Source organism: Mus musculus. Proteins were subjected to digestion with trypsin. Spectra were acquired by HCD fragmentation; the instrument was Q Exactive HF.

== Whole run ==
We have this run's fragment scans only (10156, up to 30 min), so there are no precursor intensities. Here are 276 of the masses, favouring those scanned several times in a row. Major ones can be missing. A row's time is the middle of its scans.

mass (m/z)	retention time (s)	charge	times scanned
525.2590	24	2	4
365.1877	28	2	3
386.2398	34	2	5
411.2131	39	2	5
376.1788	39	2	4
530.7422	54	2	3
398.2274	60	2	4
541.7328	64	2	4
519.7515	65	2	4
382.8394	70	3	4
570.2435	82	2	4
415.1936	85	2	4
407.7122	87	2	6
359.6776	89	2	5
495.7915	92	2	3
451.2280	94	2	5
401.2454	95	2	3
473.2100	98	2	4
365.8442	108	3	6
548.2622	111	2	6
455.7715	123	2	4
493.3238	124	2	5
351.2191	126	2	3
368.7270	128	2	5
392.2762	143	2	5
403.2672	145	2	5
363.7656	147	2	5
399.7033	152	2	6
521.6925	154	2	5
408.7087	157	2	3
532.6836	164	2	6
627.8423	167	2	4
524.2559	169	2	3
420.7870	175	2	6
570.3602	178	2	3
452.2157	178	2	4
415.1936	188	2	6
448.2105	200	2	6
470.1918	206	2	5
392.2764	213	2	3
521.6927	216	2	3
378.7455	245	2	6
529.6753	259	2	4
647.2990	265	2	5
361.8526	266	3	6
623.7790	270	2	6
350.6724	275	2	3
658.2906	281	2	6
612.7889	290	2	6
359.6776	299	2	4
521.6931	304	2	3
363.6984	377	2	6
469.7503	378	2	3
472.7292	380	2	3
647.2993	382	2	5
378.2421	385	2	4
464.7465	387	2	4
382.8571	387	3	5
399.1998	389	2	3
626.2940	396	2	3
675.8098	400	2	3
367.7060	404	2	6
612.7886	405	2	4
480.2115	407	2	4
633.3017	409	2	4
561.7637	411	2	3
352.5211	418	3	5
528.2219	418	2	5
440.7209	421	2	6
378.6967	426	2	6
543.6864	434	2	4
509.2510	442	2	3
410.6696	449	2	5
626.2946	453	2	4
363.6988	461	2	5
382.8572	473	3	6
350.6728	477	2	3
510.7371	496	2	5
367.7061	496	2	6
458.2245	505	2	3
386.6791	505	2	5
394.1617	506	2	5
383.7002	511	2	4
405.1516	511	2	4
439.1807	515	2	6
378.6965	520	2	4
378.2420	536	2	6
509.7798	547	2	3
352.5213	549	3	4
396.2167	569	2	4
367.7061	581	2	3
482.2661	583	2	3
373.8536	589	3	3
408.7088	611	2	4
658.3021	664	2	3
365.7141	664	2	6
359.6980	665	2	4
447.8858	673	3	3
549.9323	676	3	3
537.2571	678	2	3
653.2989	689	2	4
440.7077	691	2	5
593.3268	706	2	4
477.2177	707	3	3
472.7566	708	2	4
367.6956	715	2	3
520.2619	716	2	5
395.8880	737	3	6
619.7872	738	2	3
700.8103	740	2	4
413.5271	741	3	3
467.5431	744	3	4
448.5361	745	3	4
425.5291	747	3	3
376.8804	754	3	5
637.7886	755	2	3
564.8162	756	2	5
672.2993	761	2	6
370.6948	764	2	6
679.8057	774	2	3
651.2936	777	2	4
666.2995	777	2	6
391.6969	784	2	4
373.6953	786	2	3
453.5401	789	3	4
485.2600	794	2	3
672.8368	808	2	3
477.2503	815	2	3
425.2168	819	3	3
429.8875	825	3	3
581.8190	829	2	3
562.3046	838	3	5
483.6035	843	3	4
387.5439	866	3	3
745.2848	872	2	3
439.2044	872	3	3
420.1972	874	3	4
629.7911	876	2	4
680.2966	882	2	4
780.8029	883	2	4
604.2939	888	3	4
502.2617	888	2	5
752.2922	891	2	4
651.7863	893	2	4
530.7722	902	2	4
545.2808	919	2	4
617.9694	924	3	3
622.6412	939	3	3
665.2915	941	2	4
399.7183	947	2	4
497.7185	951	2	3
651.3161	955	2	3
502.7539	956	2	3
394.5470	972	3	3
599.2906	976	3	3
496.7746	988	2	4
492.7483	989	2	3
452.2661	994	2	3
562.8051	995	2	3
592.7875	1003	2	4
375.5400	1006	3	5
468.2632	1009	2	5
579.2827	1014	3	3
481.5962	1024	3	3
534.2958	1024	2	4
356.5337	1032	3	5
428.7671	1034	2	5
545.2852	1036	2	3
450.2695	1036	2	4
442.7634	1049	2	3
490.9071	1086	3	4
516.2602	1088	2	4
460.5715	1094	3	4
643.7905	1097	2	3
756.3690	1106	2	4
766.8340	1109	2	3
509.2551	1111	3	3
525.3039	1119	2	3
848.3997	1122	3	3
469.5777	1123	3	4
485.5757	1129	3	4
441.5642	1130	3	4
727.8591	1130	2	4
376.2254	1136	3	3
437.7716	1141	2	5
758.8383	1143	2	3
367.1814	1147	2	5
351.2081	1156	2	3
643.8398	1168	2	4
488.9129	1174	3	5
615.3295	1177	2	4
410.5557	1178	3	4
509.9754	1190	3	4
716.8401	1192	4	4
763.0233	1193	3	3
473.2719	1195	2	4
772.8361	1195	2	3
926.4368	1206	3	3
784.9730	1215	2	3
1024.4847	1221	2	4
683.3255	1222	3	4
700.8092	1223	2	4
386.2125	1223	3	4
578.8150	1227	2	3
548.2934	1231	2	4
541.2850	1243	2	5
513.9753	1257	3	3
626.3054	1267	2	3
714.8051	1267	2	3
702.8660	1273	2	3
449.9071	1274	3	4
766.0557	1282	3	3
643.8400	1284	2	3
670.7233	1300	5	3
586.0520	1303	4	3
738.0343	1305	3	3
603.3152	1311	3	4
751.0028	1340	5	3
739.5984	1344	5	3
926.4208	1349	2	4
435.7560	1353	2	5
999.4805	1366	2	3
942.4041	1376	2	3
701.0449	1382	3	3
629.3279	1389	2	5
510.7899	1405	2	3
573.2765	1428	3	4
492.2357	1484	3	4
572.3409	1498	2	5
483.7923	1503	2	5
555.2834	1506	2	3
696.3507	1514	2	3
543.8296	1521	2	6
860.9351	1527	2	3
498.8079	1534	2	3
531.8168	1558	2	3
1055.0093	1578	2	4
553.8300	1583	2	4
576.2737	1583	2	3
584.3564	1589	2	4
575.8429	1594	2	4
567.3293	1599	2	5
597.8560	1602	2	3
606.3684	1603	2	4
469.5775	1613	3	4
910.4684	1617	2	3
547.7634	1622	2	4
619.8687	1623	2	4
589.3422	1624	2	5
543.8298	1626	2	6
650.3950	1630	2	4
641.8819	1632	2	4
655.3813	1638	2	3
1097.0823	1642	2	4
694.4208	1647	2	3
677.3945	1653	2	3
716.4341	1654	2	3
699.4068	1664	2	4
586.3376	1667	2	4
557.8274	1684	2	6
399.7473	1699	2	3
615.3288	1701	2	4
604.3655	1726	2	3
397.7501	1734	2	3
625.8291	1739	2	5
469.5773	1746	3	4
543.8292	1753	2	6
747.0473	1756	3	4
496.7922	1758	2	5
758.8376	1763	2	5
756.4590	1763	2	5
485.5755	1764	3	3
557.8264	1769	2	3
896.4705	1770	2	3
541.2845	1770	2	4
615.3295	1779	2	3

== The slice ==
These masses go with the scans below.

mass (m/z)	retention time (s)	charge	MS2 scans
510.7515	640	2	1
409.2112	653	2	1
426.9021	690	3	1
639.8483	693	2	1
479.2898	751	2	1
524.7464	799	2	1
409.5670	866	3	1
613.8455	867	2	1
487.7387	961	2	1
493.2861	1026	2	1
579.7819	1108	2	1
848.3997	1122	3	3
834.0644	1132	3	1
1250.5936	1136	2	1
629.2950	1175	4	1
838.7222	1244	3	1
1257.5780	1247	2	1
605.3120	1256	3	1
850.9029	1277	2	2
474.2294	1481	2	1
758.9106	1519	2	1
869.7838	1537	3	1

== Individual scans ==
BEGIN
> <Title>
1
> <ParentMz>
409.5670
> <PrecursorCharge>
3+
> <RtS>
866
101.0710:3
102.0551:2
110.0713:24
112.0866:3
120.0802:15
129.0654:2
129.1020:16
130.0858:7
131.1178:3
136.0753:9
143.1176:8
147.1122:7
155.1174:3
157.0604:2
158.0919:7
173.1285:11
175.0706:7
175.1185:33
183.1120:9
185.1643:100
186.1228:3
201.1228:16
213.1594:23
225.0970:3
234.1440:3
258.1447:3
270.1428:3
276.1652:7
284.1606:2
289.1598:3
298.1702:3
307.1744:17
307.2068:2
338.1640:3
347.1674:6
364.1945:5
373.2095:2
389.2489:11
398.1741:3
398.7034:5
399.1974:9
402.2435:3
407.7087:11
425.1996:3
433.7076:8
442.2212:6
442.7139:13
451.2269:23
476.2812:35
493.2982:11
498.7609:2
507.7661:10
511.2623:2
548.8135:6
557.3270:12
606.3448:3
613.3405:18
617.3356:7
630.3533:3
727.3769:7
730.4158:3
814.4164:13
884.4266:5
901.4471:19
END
Sequence: LVLSSNHSLTR
Match confidence: 99%
Matched peaks: y1 = 175.1185, y2 = 276.1652, y3 = 389.2489, y4 = 476.2812, y5 = 613.3405, y5++ = 307.1744, y6 = 727.3769, y6++ = 364.1945, y7 = 814.4164, y7++ = 407.7087, y8 = 901.4471, y8++ = 451.2269, y9++ = 507.7661, b2 = 213.1594, y1-NH3 = 158.0919, y3-H2O++ = 186.1228, y5-H2O++ = 298.1702, y7-H2O++ = 398.7034, y7-NH3++ = 399.1974, y8-NH3 = 884.4266, y8-H2O++ = 442.2212, y8-NH3++ = 442.7139, y9-H2O++ = 498.7609, a2 = 185.1643, int SS-H2O = 157.0604, int LS-CO = 173.1285, int SS = 175.0706, int LS-H2O = 183.1120, int LS = 201.1228, int HS = 225.0970, imm H = 110.0713, imm R-NH3 = 112.0866

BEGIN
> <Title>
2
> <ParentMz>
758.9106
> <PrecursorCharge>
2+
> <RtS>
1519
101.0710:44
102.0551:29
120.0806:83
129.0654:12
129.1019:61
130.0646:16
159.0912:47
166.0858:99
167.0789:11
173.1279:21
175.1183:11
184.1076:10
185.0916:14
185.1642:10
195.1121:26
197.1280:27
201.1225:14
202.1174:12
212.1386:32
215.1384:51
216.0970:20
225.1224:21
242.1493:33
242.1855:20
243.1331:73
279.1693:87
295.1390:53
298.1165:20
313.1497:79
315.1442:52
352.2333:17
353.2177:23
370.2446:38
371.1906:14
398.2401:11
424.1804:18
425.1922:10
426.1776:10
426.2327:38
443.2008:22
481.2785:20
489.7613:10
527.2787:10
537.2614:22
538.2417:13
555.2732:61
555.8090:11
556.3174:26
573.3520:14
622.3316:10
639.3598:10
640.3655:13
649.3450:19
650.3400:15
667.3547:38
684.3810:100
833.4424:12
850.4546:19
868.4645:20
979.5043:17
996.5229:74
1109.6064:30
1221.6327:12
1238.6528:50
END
Sequence: KLQWQPSQLELF
Match confidence: 99%
Matched peaks: y1 = 166.0858, y2 = 279.1693, y7 = 833.4424, b2 = 242.1855, b3 = 370.2446, b4 = 556.3174, b5 = 684.3810, b7 = 868.4645, b8 = 996.5229, b9 = 1109.6064, b10 = 1238.6528, b3-H2O = 352.2333, b3-NH3 = 353.2177, b5-NH3 = 667.3547, b7-H2O = 850.4546, b8-NH3 = 979.5043, b8-H2O++ = 489.7613, b10-NH3 = 1221.6327, int PS = 185.0916, int LE-CO = 215.1384, int SQ = 216.0970, int LE-H2O = 225.1224, int LQ = 242.1493, int LE = 243.1331, int QPS-H2O = 295.1390, int QPS = 313.1497, int QW = 315.1442, int QLE = 371.1906, int PSQL = 426.2327, int QWQ = 443.2008, int PSQLE = 555.2732, imm Q = 101.0710, imm E = 102.0551, imm F = 120.0806, imm W = 159.0912

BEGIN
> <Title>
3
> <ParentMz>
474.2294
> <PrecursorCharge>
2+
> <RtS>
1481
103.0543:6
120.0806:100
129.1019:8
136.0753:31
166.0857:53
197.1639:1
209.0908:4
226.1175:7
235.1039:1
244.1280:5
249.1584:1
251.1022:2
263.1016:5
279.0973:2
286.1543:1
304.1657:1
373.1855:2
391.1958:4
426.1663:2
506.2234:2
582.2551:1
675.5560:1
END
Sequence: DKFDYLF
Match confidence: 90%
Matched peaks: y1 = 166.0857, b2 = 244.1280, b3 = 391.1958, b4 = 506.2234, b2-H2O = 226.1175, b3-H2O = 373.1855, int DY-CO = 251.1022, int FD = 263.1016, int DY = 279.0973, int FDY = 426.1663, imm F = 120.0806, imm Y = 136.0753

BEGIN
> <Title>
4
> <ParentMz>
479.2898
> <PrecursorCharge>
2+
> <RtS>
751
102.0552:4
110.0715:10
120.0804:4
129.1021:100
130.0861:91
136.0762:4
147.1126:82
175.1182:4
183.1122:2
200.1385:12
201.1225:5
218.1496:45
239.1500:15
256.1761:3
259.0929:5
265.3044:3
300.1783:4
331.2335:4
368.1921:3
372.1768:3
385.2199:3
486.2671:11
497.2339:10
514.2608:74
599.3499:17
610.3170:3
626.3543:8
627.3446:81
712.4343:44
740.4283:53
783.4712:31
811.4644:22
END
Sequence: VREEILAK
Match confidence: 98%
Matched peaks: y1 = 147.1126, y2 = 218.1496, y3 = 331.2335, b2 = 256.1761, b3 = 385.2199, b4 = 514.2608, b5 = 627.3446, b6 = 740.4283, b7 = 811.4644, y1-H2O = 129.1021, y1-NH3 = 130.0861, y2-H2O = 200.1385, y2-NH3 = 201.1225, b2-NH3 = 239.1500, b3-NH3 = 368.1921, b4-NH3 = 497.2339, b5-NH3 = 610.3170, a4 = 486.2671, a5 = 599.3499, a6 = 712.4343, a7 = 783.4712, int EE = 259.0929, int EEI = 372.1768, imm E = 102.0552

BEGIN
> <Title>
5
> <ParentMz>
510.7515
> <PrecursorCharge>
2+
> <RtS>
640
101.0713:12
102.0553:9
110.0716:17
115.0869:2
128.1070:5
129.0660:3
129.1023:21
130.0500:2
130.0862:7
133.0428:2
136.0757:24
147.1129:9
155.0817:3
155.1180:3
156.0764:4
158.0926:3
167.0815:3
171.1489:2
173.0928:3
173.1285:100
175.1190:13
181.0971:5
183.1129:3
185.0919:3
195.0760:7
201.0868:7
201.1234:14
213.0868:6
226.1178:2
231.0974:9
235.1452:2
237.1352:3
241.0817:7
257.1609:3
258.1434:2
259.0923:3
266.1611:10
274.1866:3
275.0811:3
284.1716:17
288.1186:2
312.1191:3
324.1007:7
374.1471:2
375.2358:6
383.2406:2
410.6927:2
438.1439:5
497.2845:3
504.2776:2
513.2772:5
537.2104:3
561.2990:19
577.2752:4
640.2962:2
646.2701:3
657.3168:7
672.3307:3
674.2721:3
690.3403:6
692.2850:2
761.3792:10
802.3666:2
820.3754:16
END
Sequence: TVYC(cam)NVHK
Match confidence: 99%
Matched peaks: y1 = 147.1129, y2 = 284.1716, y3 = 383.2406, y4 = 497.2845, y5 = 657.3168, y6 = 820.3754, y6++ = 410.6927, b2 = 201.1234, y1-H2O = 129.1023, y1-NH3 = 130.0862, y2-H2O = 266.1611, b2-H2O = 183.1129, a2 = 173.1285, int VH = 237.1352, int C(cam)N = 275.0811, int YC(cam) = 324.1007, int C(cam)NV = 374.1471, int YC(cam)N = 438.1439, int VYC(cam)N = 537.2104, imm H = 110.0716, imm C(cam) = 133.0428, imm Y = 136.0757

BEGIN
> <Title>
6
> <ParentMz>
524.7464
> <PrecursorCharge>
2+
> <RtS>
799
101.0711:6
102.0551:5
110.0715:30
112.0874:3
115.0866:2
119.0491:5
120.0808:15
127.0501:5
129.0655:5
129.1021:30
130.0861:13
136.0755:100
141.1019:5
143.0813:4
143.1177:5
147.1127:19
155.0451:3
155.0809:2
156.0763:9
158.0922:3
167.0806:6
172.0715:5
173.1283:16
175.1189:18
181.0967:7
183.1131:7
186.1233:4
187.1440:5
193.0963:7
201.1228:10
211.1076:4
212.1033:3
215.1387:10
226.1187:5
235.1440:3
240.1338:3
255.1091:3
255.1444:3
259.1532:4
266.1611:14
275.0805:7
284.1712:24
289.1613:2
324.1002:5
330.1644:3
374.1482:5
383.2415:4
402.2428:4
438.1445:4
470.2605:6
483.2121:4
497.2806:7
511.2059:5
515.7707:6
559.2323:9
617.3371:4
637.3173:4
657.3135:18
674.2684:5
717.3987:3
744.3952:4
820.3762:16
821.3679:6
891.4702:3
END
Against scan 5, the neutral mass is about 27.99 Da heavier. Shared peaks include scan 5's y1, y2, y3, y4, y5 and y6.
Sequence: (fo)-TVYC(cam)NVHK
Match confidence: 85%
Alternatives: another sequence or form, 15%
Matched peaks: y1 = 147.1127, y2 = 284.1712, y3 = 383.2415, y4 = 497.2806, y5 = 657.3135, y6 = 820.3762, y1-H2O = 129.1021, y1-NH3 = 130.0861, y2-H2O = 266.1611, b2-H2O = 211.1076, a1 = 102.0551, a2 = 201.1228, int C(cam)N = 275.0805, int YC(cam) = 324.1002, int C(cam)NV = 374.1482, int YC(cam)N = 438.1445, int C(cam)NVH = 511.2059, imm H = 110.0715, imm Y = 136.0755

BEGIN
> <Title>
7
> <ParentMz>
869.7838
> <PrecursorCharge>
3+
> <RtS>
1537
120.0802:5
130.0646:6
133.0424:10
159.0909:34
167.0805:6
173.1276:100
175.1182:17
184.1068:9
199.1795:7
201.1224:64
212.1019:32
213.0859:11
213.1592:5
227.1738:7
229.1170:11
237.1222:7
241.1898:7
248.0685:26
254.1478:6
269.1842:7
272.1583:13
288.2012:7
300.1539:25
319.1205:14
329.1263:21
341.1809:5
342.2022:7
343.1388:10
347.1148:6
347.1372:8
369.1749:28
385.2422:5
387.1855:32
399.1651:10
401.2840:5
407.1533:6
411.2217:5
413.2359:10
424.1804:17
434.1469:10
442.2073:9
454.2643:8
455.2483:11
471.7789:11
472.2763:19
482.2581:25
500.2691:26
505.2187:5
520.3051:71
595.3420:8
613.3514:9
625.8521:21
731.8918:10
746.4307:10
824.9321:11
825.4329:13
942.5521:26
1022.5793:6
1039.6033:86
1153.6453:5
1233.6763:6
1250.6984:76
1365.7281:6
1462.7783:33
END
Sequence: SLADLIVSC(cam)WPDPNPPVC(cam)K(cam)ILR
Match confidence: 90%
Matched peaks: y1 = 175.1182, y2 = 288.2012, y3 = 401.2840, y5 = 746.4307, y7 = 942.5521, y7++ = 471.7789, y8 = 1039.6033, y8++ = 520.3051, y9 = 1153.6453, y10 = 1250.6984, y10++ = 625.8521, y11 = 1365.7281, y12 = 1462.7783, y12++ = 731.8918, y13++ = 824.9321, b2 = 201.1224, b3 = 272.1583, b4 = 387.1855, b5 = 500.2691, b6 = 613.3514, y8-NH3 = 1022.5793, y10-NH3 = 1233.6763, b3-H2O = 254.1478, b4-H2O = 369.1749, b5-H2O = 482.2581, b6-H2O = 595.3420, a2 = 173.1276, a5 = 472.2763, int PN-CO = 184.1068, int LI-CO = 199.1795, int PN = 212.1019, int PD = 213.0859, int IV = 213.1592, int LI = 227.1738, int DL = 229.1170, int SC(cam) = 248.0685, int LAD = 300.1539, int C(cam)W-CO = 319.1205, int VSC(cam)-H2O = 329.1263, int DLI = 342.2022, int C(cam)W = 347.1148, int VSC(cam) = 347.1372, int WPD = 399.1651, int LADL = 413.2359, int PDPN = 424.1804, int SC(cam)W = 434.1469, imm C(cam) = 133.0424, imm W = 159.0909, y13++ iso1 = 825.4329

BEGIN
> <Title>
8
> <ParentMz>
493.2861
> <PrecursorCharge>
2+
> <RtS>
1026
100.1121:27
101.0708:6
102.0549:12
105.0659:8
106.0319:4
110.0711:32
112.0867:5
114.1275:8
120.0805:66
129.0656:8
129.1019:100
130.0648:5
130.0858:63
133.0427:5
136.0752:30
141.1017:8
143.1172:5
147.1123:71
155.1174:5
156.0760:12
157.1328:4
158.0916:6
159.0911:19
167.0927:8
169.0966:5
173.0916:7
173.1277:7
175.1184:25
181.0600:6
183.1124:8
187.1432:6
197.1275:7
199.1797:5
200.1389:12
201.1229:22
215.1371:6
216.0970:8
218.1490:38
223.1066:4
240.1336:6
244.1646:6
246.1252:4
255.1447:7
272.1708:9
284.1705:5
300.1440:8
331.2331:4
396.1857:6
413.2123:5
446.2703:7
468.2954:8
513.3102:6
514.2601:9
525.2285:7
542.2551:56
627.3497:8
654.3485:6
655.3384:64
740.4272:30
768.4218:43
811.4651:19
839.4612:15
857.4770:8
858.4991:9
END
Against scan 4, the neutral mass is about 27.99 Da heavier. Shared peaks include scan 4's y1, y2 and y3. Moved by the same mass: scan 4's b2 to 284.1705, b3 to 413.2123, b4 to 542.2551, b5 to 655.3384, b6 to 768.4218.
Sequence: (fo)-VREEILAK
Match confidence: 90%
Matched peaks: y1 = 147.1123, y2 = 218.1490, y3 = 331.2331, y7 = 858.4991, b2 = 284.1705, b3 = 413.2123, b4 = 542.2551, b5 = 655.3384, b6 = 768.4218, b7 = 839.4612, y1-H2O = 129.1019, y1-NH3 = 130.0858, y2-H2O = 200.1389, y2-NH3 = 201.1229, b3-NH3 = 396.1857, b4-NH3 = 525.2285, a4 = 514.2601, a6 = 740.4272, a7 = 811.4651, imm E = 102.0549, imm R-NH3 = 112.0867

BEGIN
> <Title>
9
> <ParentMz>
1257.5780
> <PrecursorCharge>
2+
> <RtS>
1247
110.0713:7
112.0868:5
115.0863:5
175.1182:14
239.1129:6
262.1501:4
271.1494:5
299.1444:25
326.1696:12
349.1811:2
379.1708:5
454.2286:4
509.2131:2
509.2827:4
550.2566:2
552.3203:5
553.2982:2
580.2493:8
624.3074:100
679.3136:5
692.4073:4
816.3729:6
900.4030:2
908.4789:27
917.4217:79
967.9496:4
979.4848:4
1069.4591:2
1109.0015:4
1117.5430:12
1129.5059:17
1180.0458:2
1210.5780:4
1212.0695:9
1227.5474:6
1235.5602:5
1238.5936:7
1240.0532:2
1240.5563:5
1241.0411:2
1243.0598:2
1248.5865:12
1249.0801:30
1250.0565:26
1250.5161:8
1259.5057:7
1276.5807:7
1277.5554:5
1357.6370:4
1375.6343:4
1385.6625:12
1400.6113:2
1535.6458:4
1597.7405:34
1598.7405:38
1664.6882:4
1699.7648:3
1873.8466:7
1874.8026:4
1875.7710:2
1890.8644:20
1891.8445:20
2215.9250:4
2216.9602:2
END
Sequence: (fo)-GGRPLDQVQC(cam)VFPDTHVAC(cam)SSR
Match confidence: 85%
Alternatives: another sequence or form, 15%
Matched peaks: y1 = 175.1182, y2 = 262.1501, y3 = 349.1811, y4 = 509.2131, y5 = 580.2493, y6 = 679.3136, y7 = 816.3729, y8 = 917.4217, y10 = 1129.5059, y11 = 1276.5807, y12 = 1375.6343, y13 = 1535.6458, y16 = 1890.8644, b3 = 299.1444, b5 = 509.2827, b6 = 624.3074, b9 = 979.4848, b11 = 1238.5936, b12 = 1385.6625, b14 = 1597.7405, b17++ = 967.9496, y8-NH3 = 900.4030, y12-H2O = 1357.6370, y16-NH3 = 1873.8466, b4-NH3 = 379.1708, a3 = 271.1494, precursor-H2O++ = 1248.5865, precursor-NH3++ = 1249.0801, int TH = 239.1129, int PLD = 326.1696, int PLDQ = 454.2286, int PDTHV = 550.2566, int PLDQV = 553.2982, imm H = 110.0713, imm R-NH3 = 112.0868, b14 iso1 = 1598.7405

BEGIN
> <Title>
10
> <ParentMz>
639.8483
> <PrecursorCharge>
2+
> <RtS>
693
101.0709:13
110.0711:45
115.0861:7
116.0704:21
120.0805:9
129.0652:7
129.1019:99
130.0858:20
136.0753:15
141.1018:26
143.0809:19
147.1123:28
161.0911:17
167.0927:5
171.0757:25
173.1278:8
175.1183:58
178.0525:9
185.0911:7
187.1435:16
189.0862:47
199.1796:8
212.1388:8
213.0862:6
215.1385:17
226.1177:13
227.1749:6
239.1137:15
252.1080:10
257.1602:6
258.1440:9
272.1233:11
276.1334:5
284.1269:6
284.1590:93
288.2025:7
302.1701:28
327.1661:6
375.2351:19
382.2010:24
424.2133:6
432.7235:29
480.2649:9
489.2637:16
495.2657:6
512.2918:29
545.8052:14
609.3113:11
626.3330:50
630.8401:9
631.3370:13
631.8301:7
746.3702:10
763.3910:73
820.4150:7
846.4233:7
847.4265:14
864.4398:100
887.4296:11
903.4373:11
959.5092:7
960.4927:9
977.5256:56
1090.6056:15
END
Sequence: STILTHNHSLR
Match confidence: 99%
Matched peaks: y1 = 175.1183, y2 = 288.2025, y3 = 375.2351, y4 = 512.2918, y5 = 626.3330, y6 = 763.3910, y6++ = 382.2010, y7 = 864.4398, y7++ = 432.7235, y8 = 977.5256, y8++ = 489.2637, y9 = 1090.6056, y9++ = 545.8052, b2 = 189.0862, b3 = 302.1701, y4-NH3 = 495.2657, y5-NH3 = 609.3113, y6-NH3 = 746.3702, y7-H2O = 846.4233, y7-NH3++ = 424.2133, y8-H2O = 959.5092, y8-NH3 = 960.4927, y8-H2O++ = 480.2649, b2-H2O = 171.0757, b3-H2O = 284.1590, b8-NH3 = 887.4296, a2 = 161.0911, precursor-H2O++ = 630.8401, precursor-NH3++ = 631.3370, int TI-CO = 187.1435, int IL-CO = 199.1796, int TI = 215.1385, int IL = 227.1749, int TH = 239.1137, int HN = 252.1080, imm H = 110.0711

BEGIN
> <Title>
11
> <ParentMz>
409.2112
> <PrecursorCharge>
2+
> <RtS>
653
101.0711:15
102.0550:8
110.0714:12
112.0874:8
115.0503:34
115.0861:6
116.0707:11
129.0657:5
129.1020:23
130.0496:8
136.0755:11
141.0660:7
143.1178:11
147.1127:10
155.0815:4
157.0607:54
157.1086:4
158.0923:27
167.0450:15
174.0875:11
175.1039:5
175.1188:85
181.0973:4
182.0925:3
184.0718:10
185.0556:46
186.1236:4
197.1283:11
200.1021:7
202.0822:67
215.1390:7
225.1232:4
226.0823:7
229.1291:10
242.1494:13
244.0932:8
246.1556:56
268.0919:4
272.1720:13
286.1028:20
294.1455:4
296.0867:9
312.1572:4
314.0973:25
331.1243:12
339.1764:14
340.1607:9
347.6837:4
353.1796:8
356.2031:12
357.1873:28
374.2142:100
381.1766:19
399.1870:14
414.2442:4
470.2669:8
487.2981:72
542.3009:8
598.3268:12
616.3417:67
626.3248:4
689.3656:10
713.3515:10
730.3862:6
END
Sequence: SNELQAR
Match confidence: 99%
Matched peaks: y1 = 175.1188, y2 = 246.1556, y3 = 374.2142, y4 = 487.2981, y5 = 616.3417, y6 = 730.3862, b2 = 202.0822, b3 = 331.1243, y1-H2O = 157.1086, y1-NH3 = 158.0923, y2-NH3 = 229.1291, y3-H2O = 356.2031, y3-NH3 = 357.1873, y4-NH3 = 470.2669, y5-H2O = 598.3268, y6-NH3 = 713.3515, b2-H2O = 184.0718, b2-NH3 = 185.0556, b3-NH3 = 314.0973, a2 = 174.0875, int QA = 200.1021, int NE-H2O = 226.0823, int LQ = 242.1494, int NE = 244.0932, imm Q = 101.0711, imm E = 102.0550, imm R-NH3 = 112.0874

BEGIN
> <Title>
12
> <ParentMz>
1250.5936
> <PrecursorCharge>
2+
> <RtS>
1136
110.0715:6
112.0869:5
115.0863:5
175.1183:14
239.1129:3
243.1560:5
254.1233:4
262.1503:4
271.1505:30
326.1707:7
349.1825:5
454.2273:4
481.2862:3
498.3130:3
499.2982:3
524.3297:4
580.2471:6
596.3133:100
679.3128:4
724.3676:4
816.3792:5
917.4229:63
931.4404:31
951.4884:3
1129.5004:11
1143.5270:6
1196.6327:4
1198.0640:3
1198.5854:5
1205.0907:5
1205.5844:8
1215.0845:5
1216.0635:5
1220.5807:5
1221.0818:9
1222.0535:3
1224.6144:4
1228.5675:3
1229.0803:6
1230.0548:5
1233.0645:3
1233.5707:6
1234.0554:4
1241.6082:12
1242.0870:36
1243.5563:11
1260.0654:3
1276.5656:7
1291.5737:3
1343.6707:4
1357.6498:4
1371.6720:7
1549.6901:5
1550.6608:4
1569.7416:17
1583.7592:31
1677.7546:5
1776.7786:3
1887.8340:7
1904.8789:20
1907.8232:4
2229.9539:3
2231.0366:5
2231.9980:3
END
Compared with scan 9, the neutral mass is about 13.97 Da lighter. Recurring here: scan 9's y2, y3, y5, y6, y7, y8, y10 and y11. Shifted by that mass: scan 9's b11 to 1224.6144, b12 to 1371.6720, b14 to 1583.7592.
Sequence: GGRPLDQVQC(pam)VFPDTHVAC(cam)SSR
Match confidence: 75%
Alternatives: another sequence or form, 25%
Matched peaks: y1 = 175.1183, y2 = 262.1503, y3 = 349.1825, y5 = 580.2471, y6 = 679.3128, y7 = 816.3792, y8 = 917.4229, y10 = 1129.5004, y11 = 1276.5656, y13 = 1549.6901, y14 = 1677.7546, y16 = 1904.8789, b3 = 271.1505, b5 = 481.2862, b6 = 596.3133, b7 = 724.3676, b9 = 951.4884, b11 = 1224.6144, b12 = 1371.6720, b14 = 1583.7592, y12-H2O = 1357.6498, y16-NH3 = 1887.8340, b3-NH3 = 254.1233, a3 = 243.1560, precursor-NH3++ = 1242.0870, int TH = 239.1129, int PLD = 326.1707, int PLDQ = 454.2273, imm H = 110.0715, imm R-NH3 = 112.0869

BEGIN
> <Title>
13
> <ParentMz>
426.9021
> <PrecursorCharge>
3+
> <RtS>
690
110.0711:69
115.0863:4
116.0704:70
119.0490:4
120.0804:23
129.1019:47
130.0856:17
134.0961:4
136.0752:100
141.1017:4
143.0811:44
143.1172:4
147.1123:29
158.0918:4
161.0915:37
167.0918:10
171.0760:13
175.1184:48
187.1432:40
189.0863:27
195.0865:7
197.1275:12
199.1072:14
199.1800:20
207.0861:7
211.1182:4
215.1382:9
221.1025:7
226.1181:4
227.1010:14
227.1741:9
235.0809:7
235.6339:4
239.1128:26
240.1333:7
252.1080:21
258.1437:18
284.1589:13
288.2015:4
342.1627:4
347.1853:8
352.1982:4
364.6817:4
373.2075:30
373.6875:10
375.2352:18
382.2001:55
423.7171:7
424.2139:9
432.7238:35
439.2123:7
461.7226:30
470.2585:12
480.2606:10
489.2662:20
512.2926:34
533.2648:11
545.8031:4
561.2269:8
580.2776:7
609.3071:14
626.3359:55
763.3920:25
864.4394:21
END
The same neutral mass as scan 10, in a different charge state and at about the same time. Shared peaks include scan 10's y4, y5, y6, y6++, y7, y7++, y8++ and y9++.
Sequence: STILTHNHSLR
Match confidence: 99%
Matched peaks: y1 = 175.1184, y2 = 288.2015, y3 = 375.2352, y4 = 512.2926, y5 = 626.3359, y6 = 763.3920, y6++ = 382.2001, y7 = 864.4394, y7++ = 432.7238, y8++ = 489.2662, y9++ = 545.8031, b2 = 189.0863, y1-NH3 = 158.0918, y5-NH3 = 609.3071, y6-NH3++ = 373.6875, y7-H2O++ = 423.7171, y7-NH3++ = 424.2139, y8-H2O++ = 480.2606, b2-H2O = 171.0760, b3-H2O = 284.1589, a2 = 161.0915, int TI-CO = 187.1432, int TI-H2O = 197.1275, int IL-CO = 199.1800, int TH-CO = 211.1182, int TI = 215.1382, int TH-H2O = 221.1025, int IL = 227.1741, int TH = 239.1128, int HN = 252.1080, int LTH = 352.1982, imm H = 110.0711

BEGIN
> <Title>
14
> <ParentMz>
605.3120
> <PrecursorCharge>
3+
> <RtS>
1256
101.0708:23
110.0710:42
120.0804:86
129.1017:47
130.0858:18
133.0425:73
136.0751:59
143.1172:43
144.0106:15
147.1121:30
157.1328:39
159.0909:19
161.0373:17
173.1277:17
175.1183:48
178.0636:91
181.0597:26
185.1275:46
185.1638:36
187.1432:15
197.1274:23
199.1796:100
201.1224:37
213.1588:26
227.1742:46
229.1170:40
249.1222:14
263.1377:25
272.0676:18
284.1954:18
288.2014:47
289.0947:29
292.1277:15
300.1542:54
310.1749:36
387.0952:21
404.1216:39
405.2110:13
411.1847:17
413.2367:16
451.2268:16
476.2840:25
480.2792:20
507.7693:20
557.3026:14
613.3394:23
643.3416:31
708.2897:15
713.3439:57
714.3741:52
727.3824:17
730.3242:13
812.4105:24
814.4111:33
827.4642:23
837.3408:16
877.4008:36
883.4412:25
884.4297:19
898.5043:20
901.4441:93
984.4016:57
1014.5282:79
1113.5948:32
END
Compared with scan 1, this peptide measures about 587.24 Da heavier. Recurring here: scan 1's y1, y4, y5, y6, y7, y8, y8++ and y9++.
Sequence: C(cam)QDLALVLSSNHSLTR
Match confidence: 99%
Matched peaks: y1 = 175.1183, y4 = 476.2840, y5 = 613.3394, y6 = 727.3824, y7 = 814.4111, y8 = 901.4441, y8++ = 451.2268, y9 = 1014.5282, y9++ = 507.7693, y10 = 1113.5948, y10++ = 557.3026, b2 = 289.0947, b3 = 404.1216, b13++ = 713.3439, y8-H2O = 883.4412, b2-NH3 = 272.0676, b3-NH3 = 387.0952, a1 = 133.0425, int ALV = 284.1954, int DLA = 300.1542, int DLAL = 413.2367, imm Q = 101.0708, imm H = 110.0710

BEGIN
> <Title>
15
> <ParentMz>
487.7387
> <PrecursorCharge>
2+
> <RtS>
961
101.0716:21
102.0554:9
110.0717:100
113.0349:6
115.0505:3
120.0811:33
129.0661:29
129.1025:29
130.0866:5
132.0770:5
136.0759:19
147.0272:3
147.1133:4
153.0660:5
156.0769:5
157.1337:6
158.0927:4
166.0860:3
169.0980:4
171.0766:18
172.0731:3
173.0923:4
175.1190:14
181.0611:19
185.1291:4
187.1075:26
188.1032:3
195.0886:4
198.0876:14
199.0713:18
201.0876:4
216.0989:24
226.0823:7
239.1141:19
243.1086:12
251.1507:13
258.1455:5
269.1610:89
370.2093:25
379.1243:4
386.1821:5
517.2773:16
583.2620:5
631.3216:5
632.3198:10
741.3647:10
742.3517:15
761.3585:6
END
Sequence: TNQNFTHL
Match confidence: 99%
Matched peaks: y2 = 269.1610, y3 = 370.2093, y4 = 517.2773, y5 = 631.3216, b2 = 216.0989, y2-H2O = 251.1507, y6-H2O = 741.3647, y6-NH3 = 742.3517, b2-H2O = 198.0876, b2-NH3 = 199.0713, a2 = 188.1032, int TH = 239.1141, int NQ = 243.1086, int FTH = 386.1821, imm Q = 101.0716, imm H = 110.0717, imm F = 120.0811

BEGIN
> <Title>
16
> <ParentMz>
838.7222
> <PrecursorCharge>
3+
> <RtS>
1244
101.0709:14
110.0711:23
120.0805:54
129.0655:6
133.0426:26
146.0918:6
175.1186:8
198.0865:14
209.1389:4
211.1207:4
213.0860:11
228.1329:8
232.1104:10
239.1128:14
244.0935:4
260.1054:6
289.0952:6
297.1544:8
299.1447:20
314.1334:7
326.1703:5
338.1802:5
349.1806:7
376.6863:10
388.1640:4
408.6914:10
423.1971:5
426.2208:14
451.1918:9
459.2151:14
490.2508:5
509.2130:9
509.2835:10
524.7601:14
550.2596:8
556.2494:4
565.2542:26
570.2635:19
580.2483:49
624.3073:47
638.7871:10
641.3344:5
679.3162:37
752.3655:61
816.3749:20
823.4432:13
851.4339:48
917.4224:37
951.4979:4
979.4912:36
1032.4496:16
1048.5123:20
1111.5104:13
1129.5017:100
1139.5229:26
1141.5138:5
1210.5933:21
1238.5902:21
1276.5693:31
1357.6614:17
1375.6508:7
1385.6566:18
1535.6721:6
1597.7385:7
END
The same neutral mass as scan 9, in a different charge state and at about the same time. The peaks in common include scan 9's y4, y5, y6, y7, y8, y10, y11 and y13.
Sequence: (fo)-GGRPLDQVQC(cam)VFPDTHVAC(cam)SSR
Match confidence: 90%
Matched peaks: y1 = 175.1186, y3 = 349.1806, y4 = 509.2130, y5 = 580.2483, y6 = 679.3162, y7 = 816.3749, y7++ = 408.6914, y8 = 917.4224, y8++ = 459.2151, y9 = 1032.4496, y10 = 1129.5017, y10++ = 565.2542, y11 = 1276.5693, y11++ = 638.7871, y13 = 1535.6721, b3 = 299.1447, b5 = 509.2835, b6 = 624.3073, b7 = 752.3655, b7++ = 376.6863, b8 = 851.4339, b8++ = 426.2208, b9 = 979.4912, b9++ = 490.2508, b10 = 1139.5229, b10++ = 570.2635, b11 = 1238.5902, b12 = 1385.6566, b14 = 1597.7385, y10-H2O++ = 556.2494, a8 = 823.4432, a9 = 951.4979, a11 = 1210.5933, a12 = 1357.6614, int PD = 213.0860, int QV = 228.1329, int C(cam)V-CO = 232.1104, int TH = 239.1128, int DQ = 244.0935, int C(cam)V = 260.1054, int QC(cam) = 289.0952, int PDT = 314.1334, int PLD = 326.1703, int THV = 338.1802, int VQC(cam) = 388.1640, int PDTH = 451.1918, int PDTHV = 550.2596, imm Q = 101.0709, imm H = 110.0711, imm F = 120.0805, imm C(cam) = 133.0426

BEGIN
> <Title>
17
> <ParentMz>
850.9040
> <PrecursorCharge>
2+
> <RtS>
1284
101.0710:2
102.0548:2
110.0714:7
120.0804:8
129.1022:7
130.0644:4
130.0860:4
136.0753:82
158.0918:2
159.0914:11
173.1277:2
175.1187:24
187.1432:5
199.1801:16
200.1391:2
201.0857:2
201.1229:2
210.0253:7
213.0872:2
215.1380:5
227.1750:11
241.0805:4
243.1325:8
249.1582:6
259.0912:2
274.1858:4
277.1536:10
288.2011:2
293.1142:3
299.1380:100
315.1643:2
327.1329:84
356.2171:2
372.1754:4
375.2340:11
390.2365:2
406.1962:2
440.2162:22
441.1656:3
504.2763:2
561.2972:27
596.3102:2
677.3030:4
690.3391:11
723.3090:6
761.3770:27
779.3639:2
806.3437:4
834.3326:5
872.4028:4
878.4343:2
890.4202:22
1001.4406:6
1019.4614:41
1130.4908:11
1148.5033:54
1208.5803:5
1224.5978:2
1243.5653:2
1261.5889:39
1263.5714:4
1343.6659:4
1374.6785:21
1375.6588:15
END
Sequence: YYLLEEEAEGETVR
Match confidence: 99%
Matched peaks: y1 = 175.1187, y2 = 274.1858, y3 = 375.2340, y4 = 504.2763, y5 = 561.2972, y6 = 690.3391, y7 = 761.3770, y8 = 890.4202, y9 = 1019.4614, y10 = 1148.5033, y11 = 1261.5889, y12 = 1374.6785, b2 = 327.1329, b3 = 440.2162, y1-NH3 = 158.0918, y8-H2O = 872.4028, y10-H2O = 1130.4908, y11-H2O = 1243.5653, a2 = 299.1380, int TV-CO = 173.1277, int LL-CO = 199.1801, int EA = 201.0857, int TV = 201.1229, int LE-CO = 215.1380, int LL = 227.1750, int EE-H2O = 241.0805, int LE = 243.1325, int YL-CO = 249.1582, int EE = 259.0912, int YL = 277.1536, int LLE = 356.2171, int LEE = 372.1754, int YLL = 390.2365, imm E = 102.0548, imm Y = 136.0753

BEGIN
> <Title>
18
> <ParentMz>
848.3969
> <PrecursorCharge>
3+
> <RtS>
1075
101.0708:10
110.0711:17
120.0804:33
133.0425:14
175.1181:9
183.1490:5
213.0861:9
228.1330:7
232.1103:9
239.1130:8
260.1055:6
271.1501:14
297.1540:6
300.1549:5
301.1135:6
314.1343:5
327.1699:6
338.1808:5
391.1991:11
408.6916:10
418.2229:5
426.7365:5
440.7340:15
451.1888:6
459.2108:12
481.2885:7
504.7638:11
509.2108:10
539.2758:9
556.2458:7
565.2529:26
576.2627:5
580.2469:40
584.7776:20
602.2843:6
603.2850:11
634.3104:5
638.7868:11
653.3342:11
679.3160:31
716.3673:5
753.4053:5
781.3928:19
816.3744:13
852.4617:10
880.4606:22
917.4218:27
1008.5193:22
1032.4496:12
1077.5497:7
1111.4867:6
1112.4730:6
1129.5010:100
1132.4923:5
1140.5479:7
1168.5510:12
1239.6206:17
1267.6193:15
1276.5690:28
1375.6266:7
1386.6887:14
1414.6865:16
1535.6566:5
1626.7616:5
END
Relative to scan 16, this peptide measures about 29.02 Da heavier. Recurring here: that scan's y8, y8++, y9, y10, y10++, y11, y11++ and y13. Shifted by that mass, divided by the ion's charge: that scan's b6 to 653.3342, b7 to 781.3928, b7++ to 391.1991, b8 to 880.4606, b8++ to 440.7340.
Sequence: GGRPLD(cam)QVQC(cam)VFPDTHVAC(cam)SSR
Match confidence: 90%
Matched peaks: y1 = 175.1181, y4 = 509.2108, y5 = 580.2469, y6 = 679.3160, y7 = 816.3744, y7++ = 408.6916, y8 = 917.4218, y8++ = 459.2108, y9 = 1032.4496, y10 = 1129.5010, y10++ = 565.2529, y11 = 1276.5690, y11++ = 638.7868, y12 = 1375.6266, y13 = 1535.6566, b3 = 271.1501, b5 = 481.2885, b6 = 653.3342, b6++ = 327.1699, b7 = 781.3928, b7++ = 391.1991, b8 = 880.4606, b8++ = 440.7340, b9 = 1008.5193, b9++ = 504.7638, b10 = 1168.5510, b10++ = 584.7776, b11 = 1267.6193, b11++ = 634.3104, b12 = 1414.6865, b14 = 1626.7616, y10-H2O = 1111.4867, y10-NH3 = 1112.4730, y10-H2O++ = 556.2458, b10-NH3++ = 576.2627, a8 = 852.4617, a10 = 1140.5479, a11 = 1239.6206, a12 = 1386.6887, int PD = 213.0861, int QV = 228.1330, int C(cam)V-CO = 232.1103, int TH = 239.1130, int C(cam)V = 260.1055, int D(cam)Q = 301.1135, int PDT = 314.1343, int THV = 338.1808, int PDTH = 451.1888, imm Q = 101.0708, imm H = 110.0711, imm F = 120.0804, imm C(cam) = 133.0425

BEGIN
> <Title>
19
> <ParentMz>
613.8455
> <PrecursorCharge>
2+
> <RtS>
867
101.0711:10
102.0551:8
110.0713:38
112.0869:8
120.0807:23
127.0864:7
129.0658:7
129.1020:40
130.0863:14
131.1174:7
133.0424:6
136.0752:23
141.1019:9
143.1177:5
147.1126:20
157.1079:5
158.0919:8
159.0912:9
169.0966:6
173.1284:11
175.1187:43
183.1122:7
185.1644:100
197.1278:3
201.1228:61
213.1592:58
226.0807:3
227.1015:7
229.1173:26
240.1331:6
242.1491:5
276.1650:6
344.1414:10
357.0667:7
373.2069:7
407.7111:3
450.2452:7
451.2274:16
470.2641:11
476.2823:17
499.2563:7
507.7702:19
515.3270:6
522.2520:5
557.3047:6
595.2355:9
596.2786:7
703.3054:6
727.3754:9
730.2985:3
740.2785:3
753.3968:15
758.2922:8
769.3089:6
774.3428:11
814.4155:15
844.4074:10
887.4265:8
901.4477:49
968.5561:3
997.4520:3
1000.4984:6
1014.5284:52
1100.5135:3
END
Same neutral mass as scan 1, at another charge and at about the same time. Shared peaks include that scan's y1, y2, y4, y7, y7++, y8, y8++ and y9++.
Sequence: LVLSSNHSLTR
Match confidence: 99%
Matched peaks: y1 = 175.1187, y2 = 276.1650, y4 = 476.2823, y7 = 814.4155, y7++ = 407.7111, y8 = 901.4477, y8++ = 451.2274, y9 = 1014.5284, y9++ = 507.7702, y10++ = 557.3047, b2 = 213.1592, y1-H2O = 157.1079, y1-NH3 = 158.0919, y9-NH3++ = 499.2563, a2 = 185.1644, int LS-CO = 173.1284, int LS-H2O = 183.1122, int LS = 201.1228, imm H = 110.0713, imm R-NH3 = 112.0869

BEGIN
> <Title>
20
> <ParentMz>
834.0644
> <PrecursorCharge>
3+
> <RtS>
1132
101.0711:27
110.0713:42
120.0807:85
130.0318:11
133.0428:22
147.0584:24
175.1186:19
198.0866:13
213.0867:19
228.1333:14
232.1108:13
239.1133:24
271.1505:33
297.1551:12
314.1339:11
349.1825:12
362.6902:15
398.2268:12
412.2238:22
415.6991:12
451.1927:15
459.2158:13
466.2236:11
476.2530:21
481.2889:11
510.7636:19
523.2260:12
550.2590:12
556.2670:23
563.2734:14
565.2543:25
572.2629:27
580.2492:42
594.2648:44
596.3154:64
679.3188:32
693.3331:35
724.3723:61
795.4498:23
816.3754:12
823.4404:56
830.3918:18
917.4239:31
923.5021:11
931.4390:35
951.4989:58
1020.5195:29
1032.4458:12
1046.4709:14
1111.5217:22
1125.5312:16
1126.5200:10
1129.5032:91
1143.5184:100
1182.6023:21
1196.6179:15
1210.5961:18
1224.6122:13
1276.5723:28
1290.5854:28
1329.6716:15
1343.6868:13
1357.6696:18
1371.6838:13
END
Against scan 18, this peptide measures about 43.00 Da lighter. Recurring here: that scan's b3, b5 and y1.
Sequence: GGRPLDQVQC(cam)VFPDTHVAC(pam)SSR
Match confidence: 90%
Matched peaks: y1 = 175.1186, y3 = 349.1825, y4 = 523.2260, y5 = 594.2648, y6 = 693.3331, y7 = 830.3918, y7++ = 415.6991, y8 = 931.4390, y8++ = 466.2236, y9 = 1046.4709, y10 = 1143.5184, y10++ = 572.2629, y11 = 1290.5854, b3 = 271.1505, b5 = 481.2889, b6 = 596.3154, b7 = 724.3723, b7++ = 362.6902, b8 = 823.4404, b8++ = 412.2238, b9 = 951.4989, b9++ = 476.2530, b10 = 1111.5217, b10++ = 556.2670, b11 = 1210.5961, b12 = 1357.6696, a8 = 795.4498, a9 = 923.5021, a11 = 1182.6023, a12 = 1329.6716, int PD = 213.0867, int QV = 228.1333, int TH = 239.1133, int PDT = 314.1339, int PDTH = 451.1927, int PDTHV = 550.2590, imm Q = 101.0711, imm H = 110.0713, imm F = 120.0807, imm C(cam) = 133.0428

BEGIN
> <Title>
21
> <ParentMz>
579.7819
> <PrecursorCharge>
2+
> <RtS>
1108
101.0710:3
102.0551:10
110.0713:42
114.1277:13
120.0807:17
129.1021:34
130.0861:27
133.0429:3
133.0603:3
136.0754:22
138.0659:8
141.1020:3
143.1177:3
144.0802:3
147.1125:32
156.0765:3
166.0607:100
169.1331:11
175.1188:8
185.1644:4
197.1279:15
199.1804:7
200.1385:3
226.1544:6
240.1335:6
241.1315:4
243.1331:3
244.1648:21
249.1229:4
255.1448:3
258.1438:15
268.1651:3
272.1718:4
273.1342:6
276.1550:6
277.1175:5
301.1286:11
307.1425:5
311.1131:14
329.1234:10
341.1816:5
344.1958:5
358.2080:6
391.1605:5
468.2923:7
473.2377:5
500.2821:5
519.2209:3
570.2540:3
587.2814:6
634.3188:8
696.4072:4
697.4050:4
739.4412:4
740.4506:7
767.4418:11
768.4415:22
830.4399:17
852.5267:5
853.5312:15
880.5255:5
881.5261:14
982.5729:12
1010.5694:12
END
Sequence: (fo)-HYPVFENPK
Match confidence: 90%
Matched peaks: y1 = 147.1125, y2 = 244.1648, y3 = 358.2080, y5 = 634.3188, y7 = 830.4399, b1 = 166.0607, b2 = 329.1234, y1-H2O = 129.1021, y1-NH3 = 130.0861, y2-H2O = 226.1544, y3-NH3 = 341.1816, b2-H2O = 311.1131, a1 = 138.0659, a2 = 301.1286, int PV-CO = 169.1331, int PV = 197.1279, int FE-CO = 249.1229, int FE = 277.1175, int PVF = 344.1958, int FEN = 391.1605, int PVFE = 473.2377, int PVFEN = 587.2814, imm E = 102.0551, imm H = 110.0713, imm F = 120.0807, imm Y = 136.0754

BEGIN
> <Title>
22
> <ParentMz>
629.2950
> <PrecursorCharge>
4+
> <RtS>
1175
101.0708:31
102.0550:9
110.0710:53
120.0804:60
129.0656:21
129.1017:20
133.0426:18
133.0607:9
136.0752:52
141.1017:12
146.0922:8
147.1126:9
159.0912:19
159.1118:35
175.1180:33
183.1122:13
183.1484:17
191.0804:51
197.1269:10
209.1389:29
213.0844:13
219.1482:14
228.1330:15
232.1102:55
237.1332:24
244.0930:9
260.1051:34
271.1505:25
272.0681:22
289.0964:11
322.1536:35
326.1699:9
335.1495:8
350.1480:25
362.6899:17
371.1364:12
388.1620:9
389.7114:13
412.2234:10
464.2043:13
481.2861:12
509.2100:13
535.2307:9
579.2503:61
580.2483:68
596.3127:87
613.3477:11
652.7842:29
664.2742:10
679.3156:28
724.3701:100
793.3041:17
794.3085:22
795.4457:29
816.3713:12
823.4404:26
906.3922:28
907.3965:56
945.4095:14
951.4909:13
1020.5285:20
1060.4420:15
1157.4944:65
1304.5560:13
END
Same neutral mass as scan 16, in a different charge state. A modification may sit on another residue here, which would move the fragments between the two sites. The peaks in common include scan 16's y1, y4, y5, y6 and y7.
Sequence: GGRPLDQVQC(cam)VFPDT(fo)HVAC(cam)SSR
Match confidence: 90%
Matched peaks: y1 = 175.1180, y4 = 509.2100, y5 = 580.2483, y6 = 679.3156, y7 = 816.3713, y8 = 945.4095, y9 = 1060.4420, y10 = 1157.4944, y10++ = 579.2503, y11 = 1304.5560, y11++ = 652.7842, b3 = 271.1505, b5 = 481.2861, b6 = 596.3127, b7 = 724.3701, b7++ = 362.6899, b8 = 823.4404, b8++ = 412.2234, b9 = 951.4909, y8-H2O++ = 464.2043, a8 = 795.4457, int HV-CO = 209.1389, int PD = 213.0844, int QV = 228.1330, int C(cam)V-CO = 232.1102, int HV = 237.1332, int DQ = 244.0930, int C(cam)V = 260.1051, int QC(cam) = 289.0964, int PLD = 326.1699, int VQC(cam) = 388.1620, int QC(cam)VF = 535.2307, imm Q = 101.0708, imm H = 110.0710, imm F = 120.0804, imm C(cam) = 133.0426

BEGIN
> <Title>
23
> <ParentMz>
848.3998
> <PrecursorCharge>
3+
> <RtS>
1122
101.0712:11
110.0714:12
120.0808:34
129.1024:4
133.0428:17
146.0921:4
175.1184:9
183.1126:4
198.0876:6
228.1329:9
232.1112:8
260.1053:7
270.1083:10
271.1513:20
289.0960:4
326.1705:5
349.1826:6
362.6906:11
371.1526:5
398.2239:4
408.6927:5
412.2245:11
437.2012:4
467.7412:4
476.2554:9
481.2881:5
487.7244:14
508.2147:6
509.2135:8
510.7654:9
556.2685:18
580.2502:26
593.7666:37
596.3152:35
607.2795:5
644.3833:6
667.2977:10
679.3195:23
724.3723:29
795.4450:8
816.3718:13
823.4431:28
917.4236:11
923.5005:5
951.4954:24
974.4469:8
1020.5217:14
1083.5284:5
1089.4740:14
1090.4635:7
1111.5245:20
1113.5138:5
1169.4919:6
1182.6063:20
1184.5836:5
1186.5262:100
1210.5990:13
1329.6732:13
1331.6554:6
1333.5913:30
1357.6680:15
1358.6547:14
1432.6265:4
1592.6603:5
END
Same precursor as scan 18. A modification may sit on another residue here, which would move the fragments between the two sites. Recurring here: that scan's b5, y1, y4, y5, y6, y7, y7++ and y8.
Sequence: GGRPLDQVQC(cam)VFPD(cam)THVAC(cam)SSR
Match confidence: 70%
Alternatives: another sequence or form, 30%
Matched peaks: y1 = 175.1184, y3 = 349.1826, y4 = 509.2135, y5 = 580.2502, y6 = 679.3195, y7 = 816.3718, y7++ = 408.6927, y8 = 917.4236, y9 = 1089.4740, y10 = 1186.5262, y10++ = 593.7666, y11 = 1333.5913, y11++ = 667.2977, y16++ = 974.4469, b3 = 271.1513, b5 = 481.2881, b6 = 596.3152, b7 = 724.3723, b7++ = 362.6906, b8 = 823.4431, b8++ = 412.2245, b9 = 951.4954, b9++ = 476.2554, b10 = 1111.5245, b10++ = 556.2685, b11 = 1210.5990, b12 = 1357.6680, y10-NH3 = 1169.4919, b9-NH3++ = 467.7412, a8 = 795.4450, a9 = 923.5005, a10 = 1083.5284, a11 = 1182.6063, a12 = 1329.6732, int QV = 228.1329, int C(cam)V-CO = 232.1112, int C(cam)V = 260.1053, int PD(cam) = 270.1083, int QC(cam) = 289.0960, int PLD = 326.1705, int PD(cam)TH = 508.2147, int PD(cam)THV = 607.2795, imm Q = 101.0712, imm H = 110.0714, imm F = 120.0808, imm C(cam) = 133.0428

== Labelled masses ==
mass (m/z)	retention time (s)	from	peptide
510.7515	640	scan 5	TVYC(cam)NVHK
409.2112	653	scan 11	SNELQAR
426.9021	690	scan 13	STILTHNHSLR
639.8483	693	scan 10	STILTHNHSLR
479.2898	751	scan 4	VREEILAK
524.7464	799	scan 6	(fo)-TVYC(cam)NVHK
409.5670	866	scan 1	LVLSSNHSLTR
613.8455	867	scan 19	LVLSSNHSLTR
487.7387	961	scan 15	TNQNFTHL
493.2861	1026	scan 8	(fo)-VREEILAK
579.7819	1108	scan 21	(fo)-HYPVFENPK
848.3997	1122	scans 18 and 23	GGRPLD(cam)QVQC(cam)VFPDTHVAC(cam)SSR
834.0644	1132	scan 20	GGRPLDQVQC(cam)VFPDTHVAC(pam)SSR
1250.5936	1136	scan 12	GGRPLDQVQC(pam)VFPDTHVAC(cam)SSR (uncertain)
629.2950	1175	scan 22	GGRPLDQVQC(cam)VFPDT(fo)HVAC(cam)SSR
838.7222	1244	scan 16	(fo)-GGRPLDQVQC(cam)VFPDTHVAC(cam)SSR
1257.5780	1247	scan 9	(fo)-GGRPLDQVQC(cam)VFPDTHVAC(cam)SSR
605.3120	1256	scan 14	C(cam)QDLALVLSSNHSLTR
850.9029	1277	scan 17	YYLLEEEAEGETVR
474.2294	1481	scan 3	DKFDYLF
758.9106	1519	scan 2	KLQWQPSQLELF
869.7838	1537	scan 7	SLADLIVSC(cam)WPDPNPPVC(cam)K(cam)ILR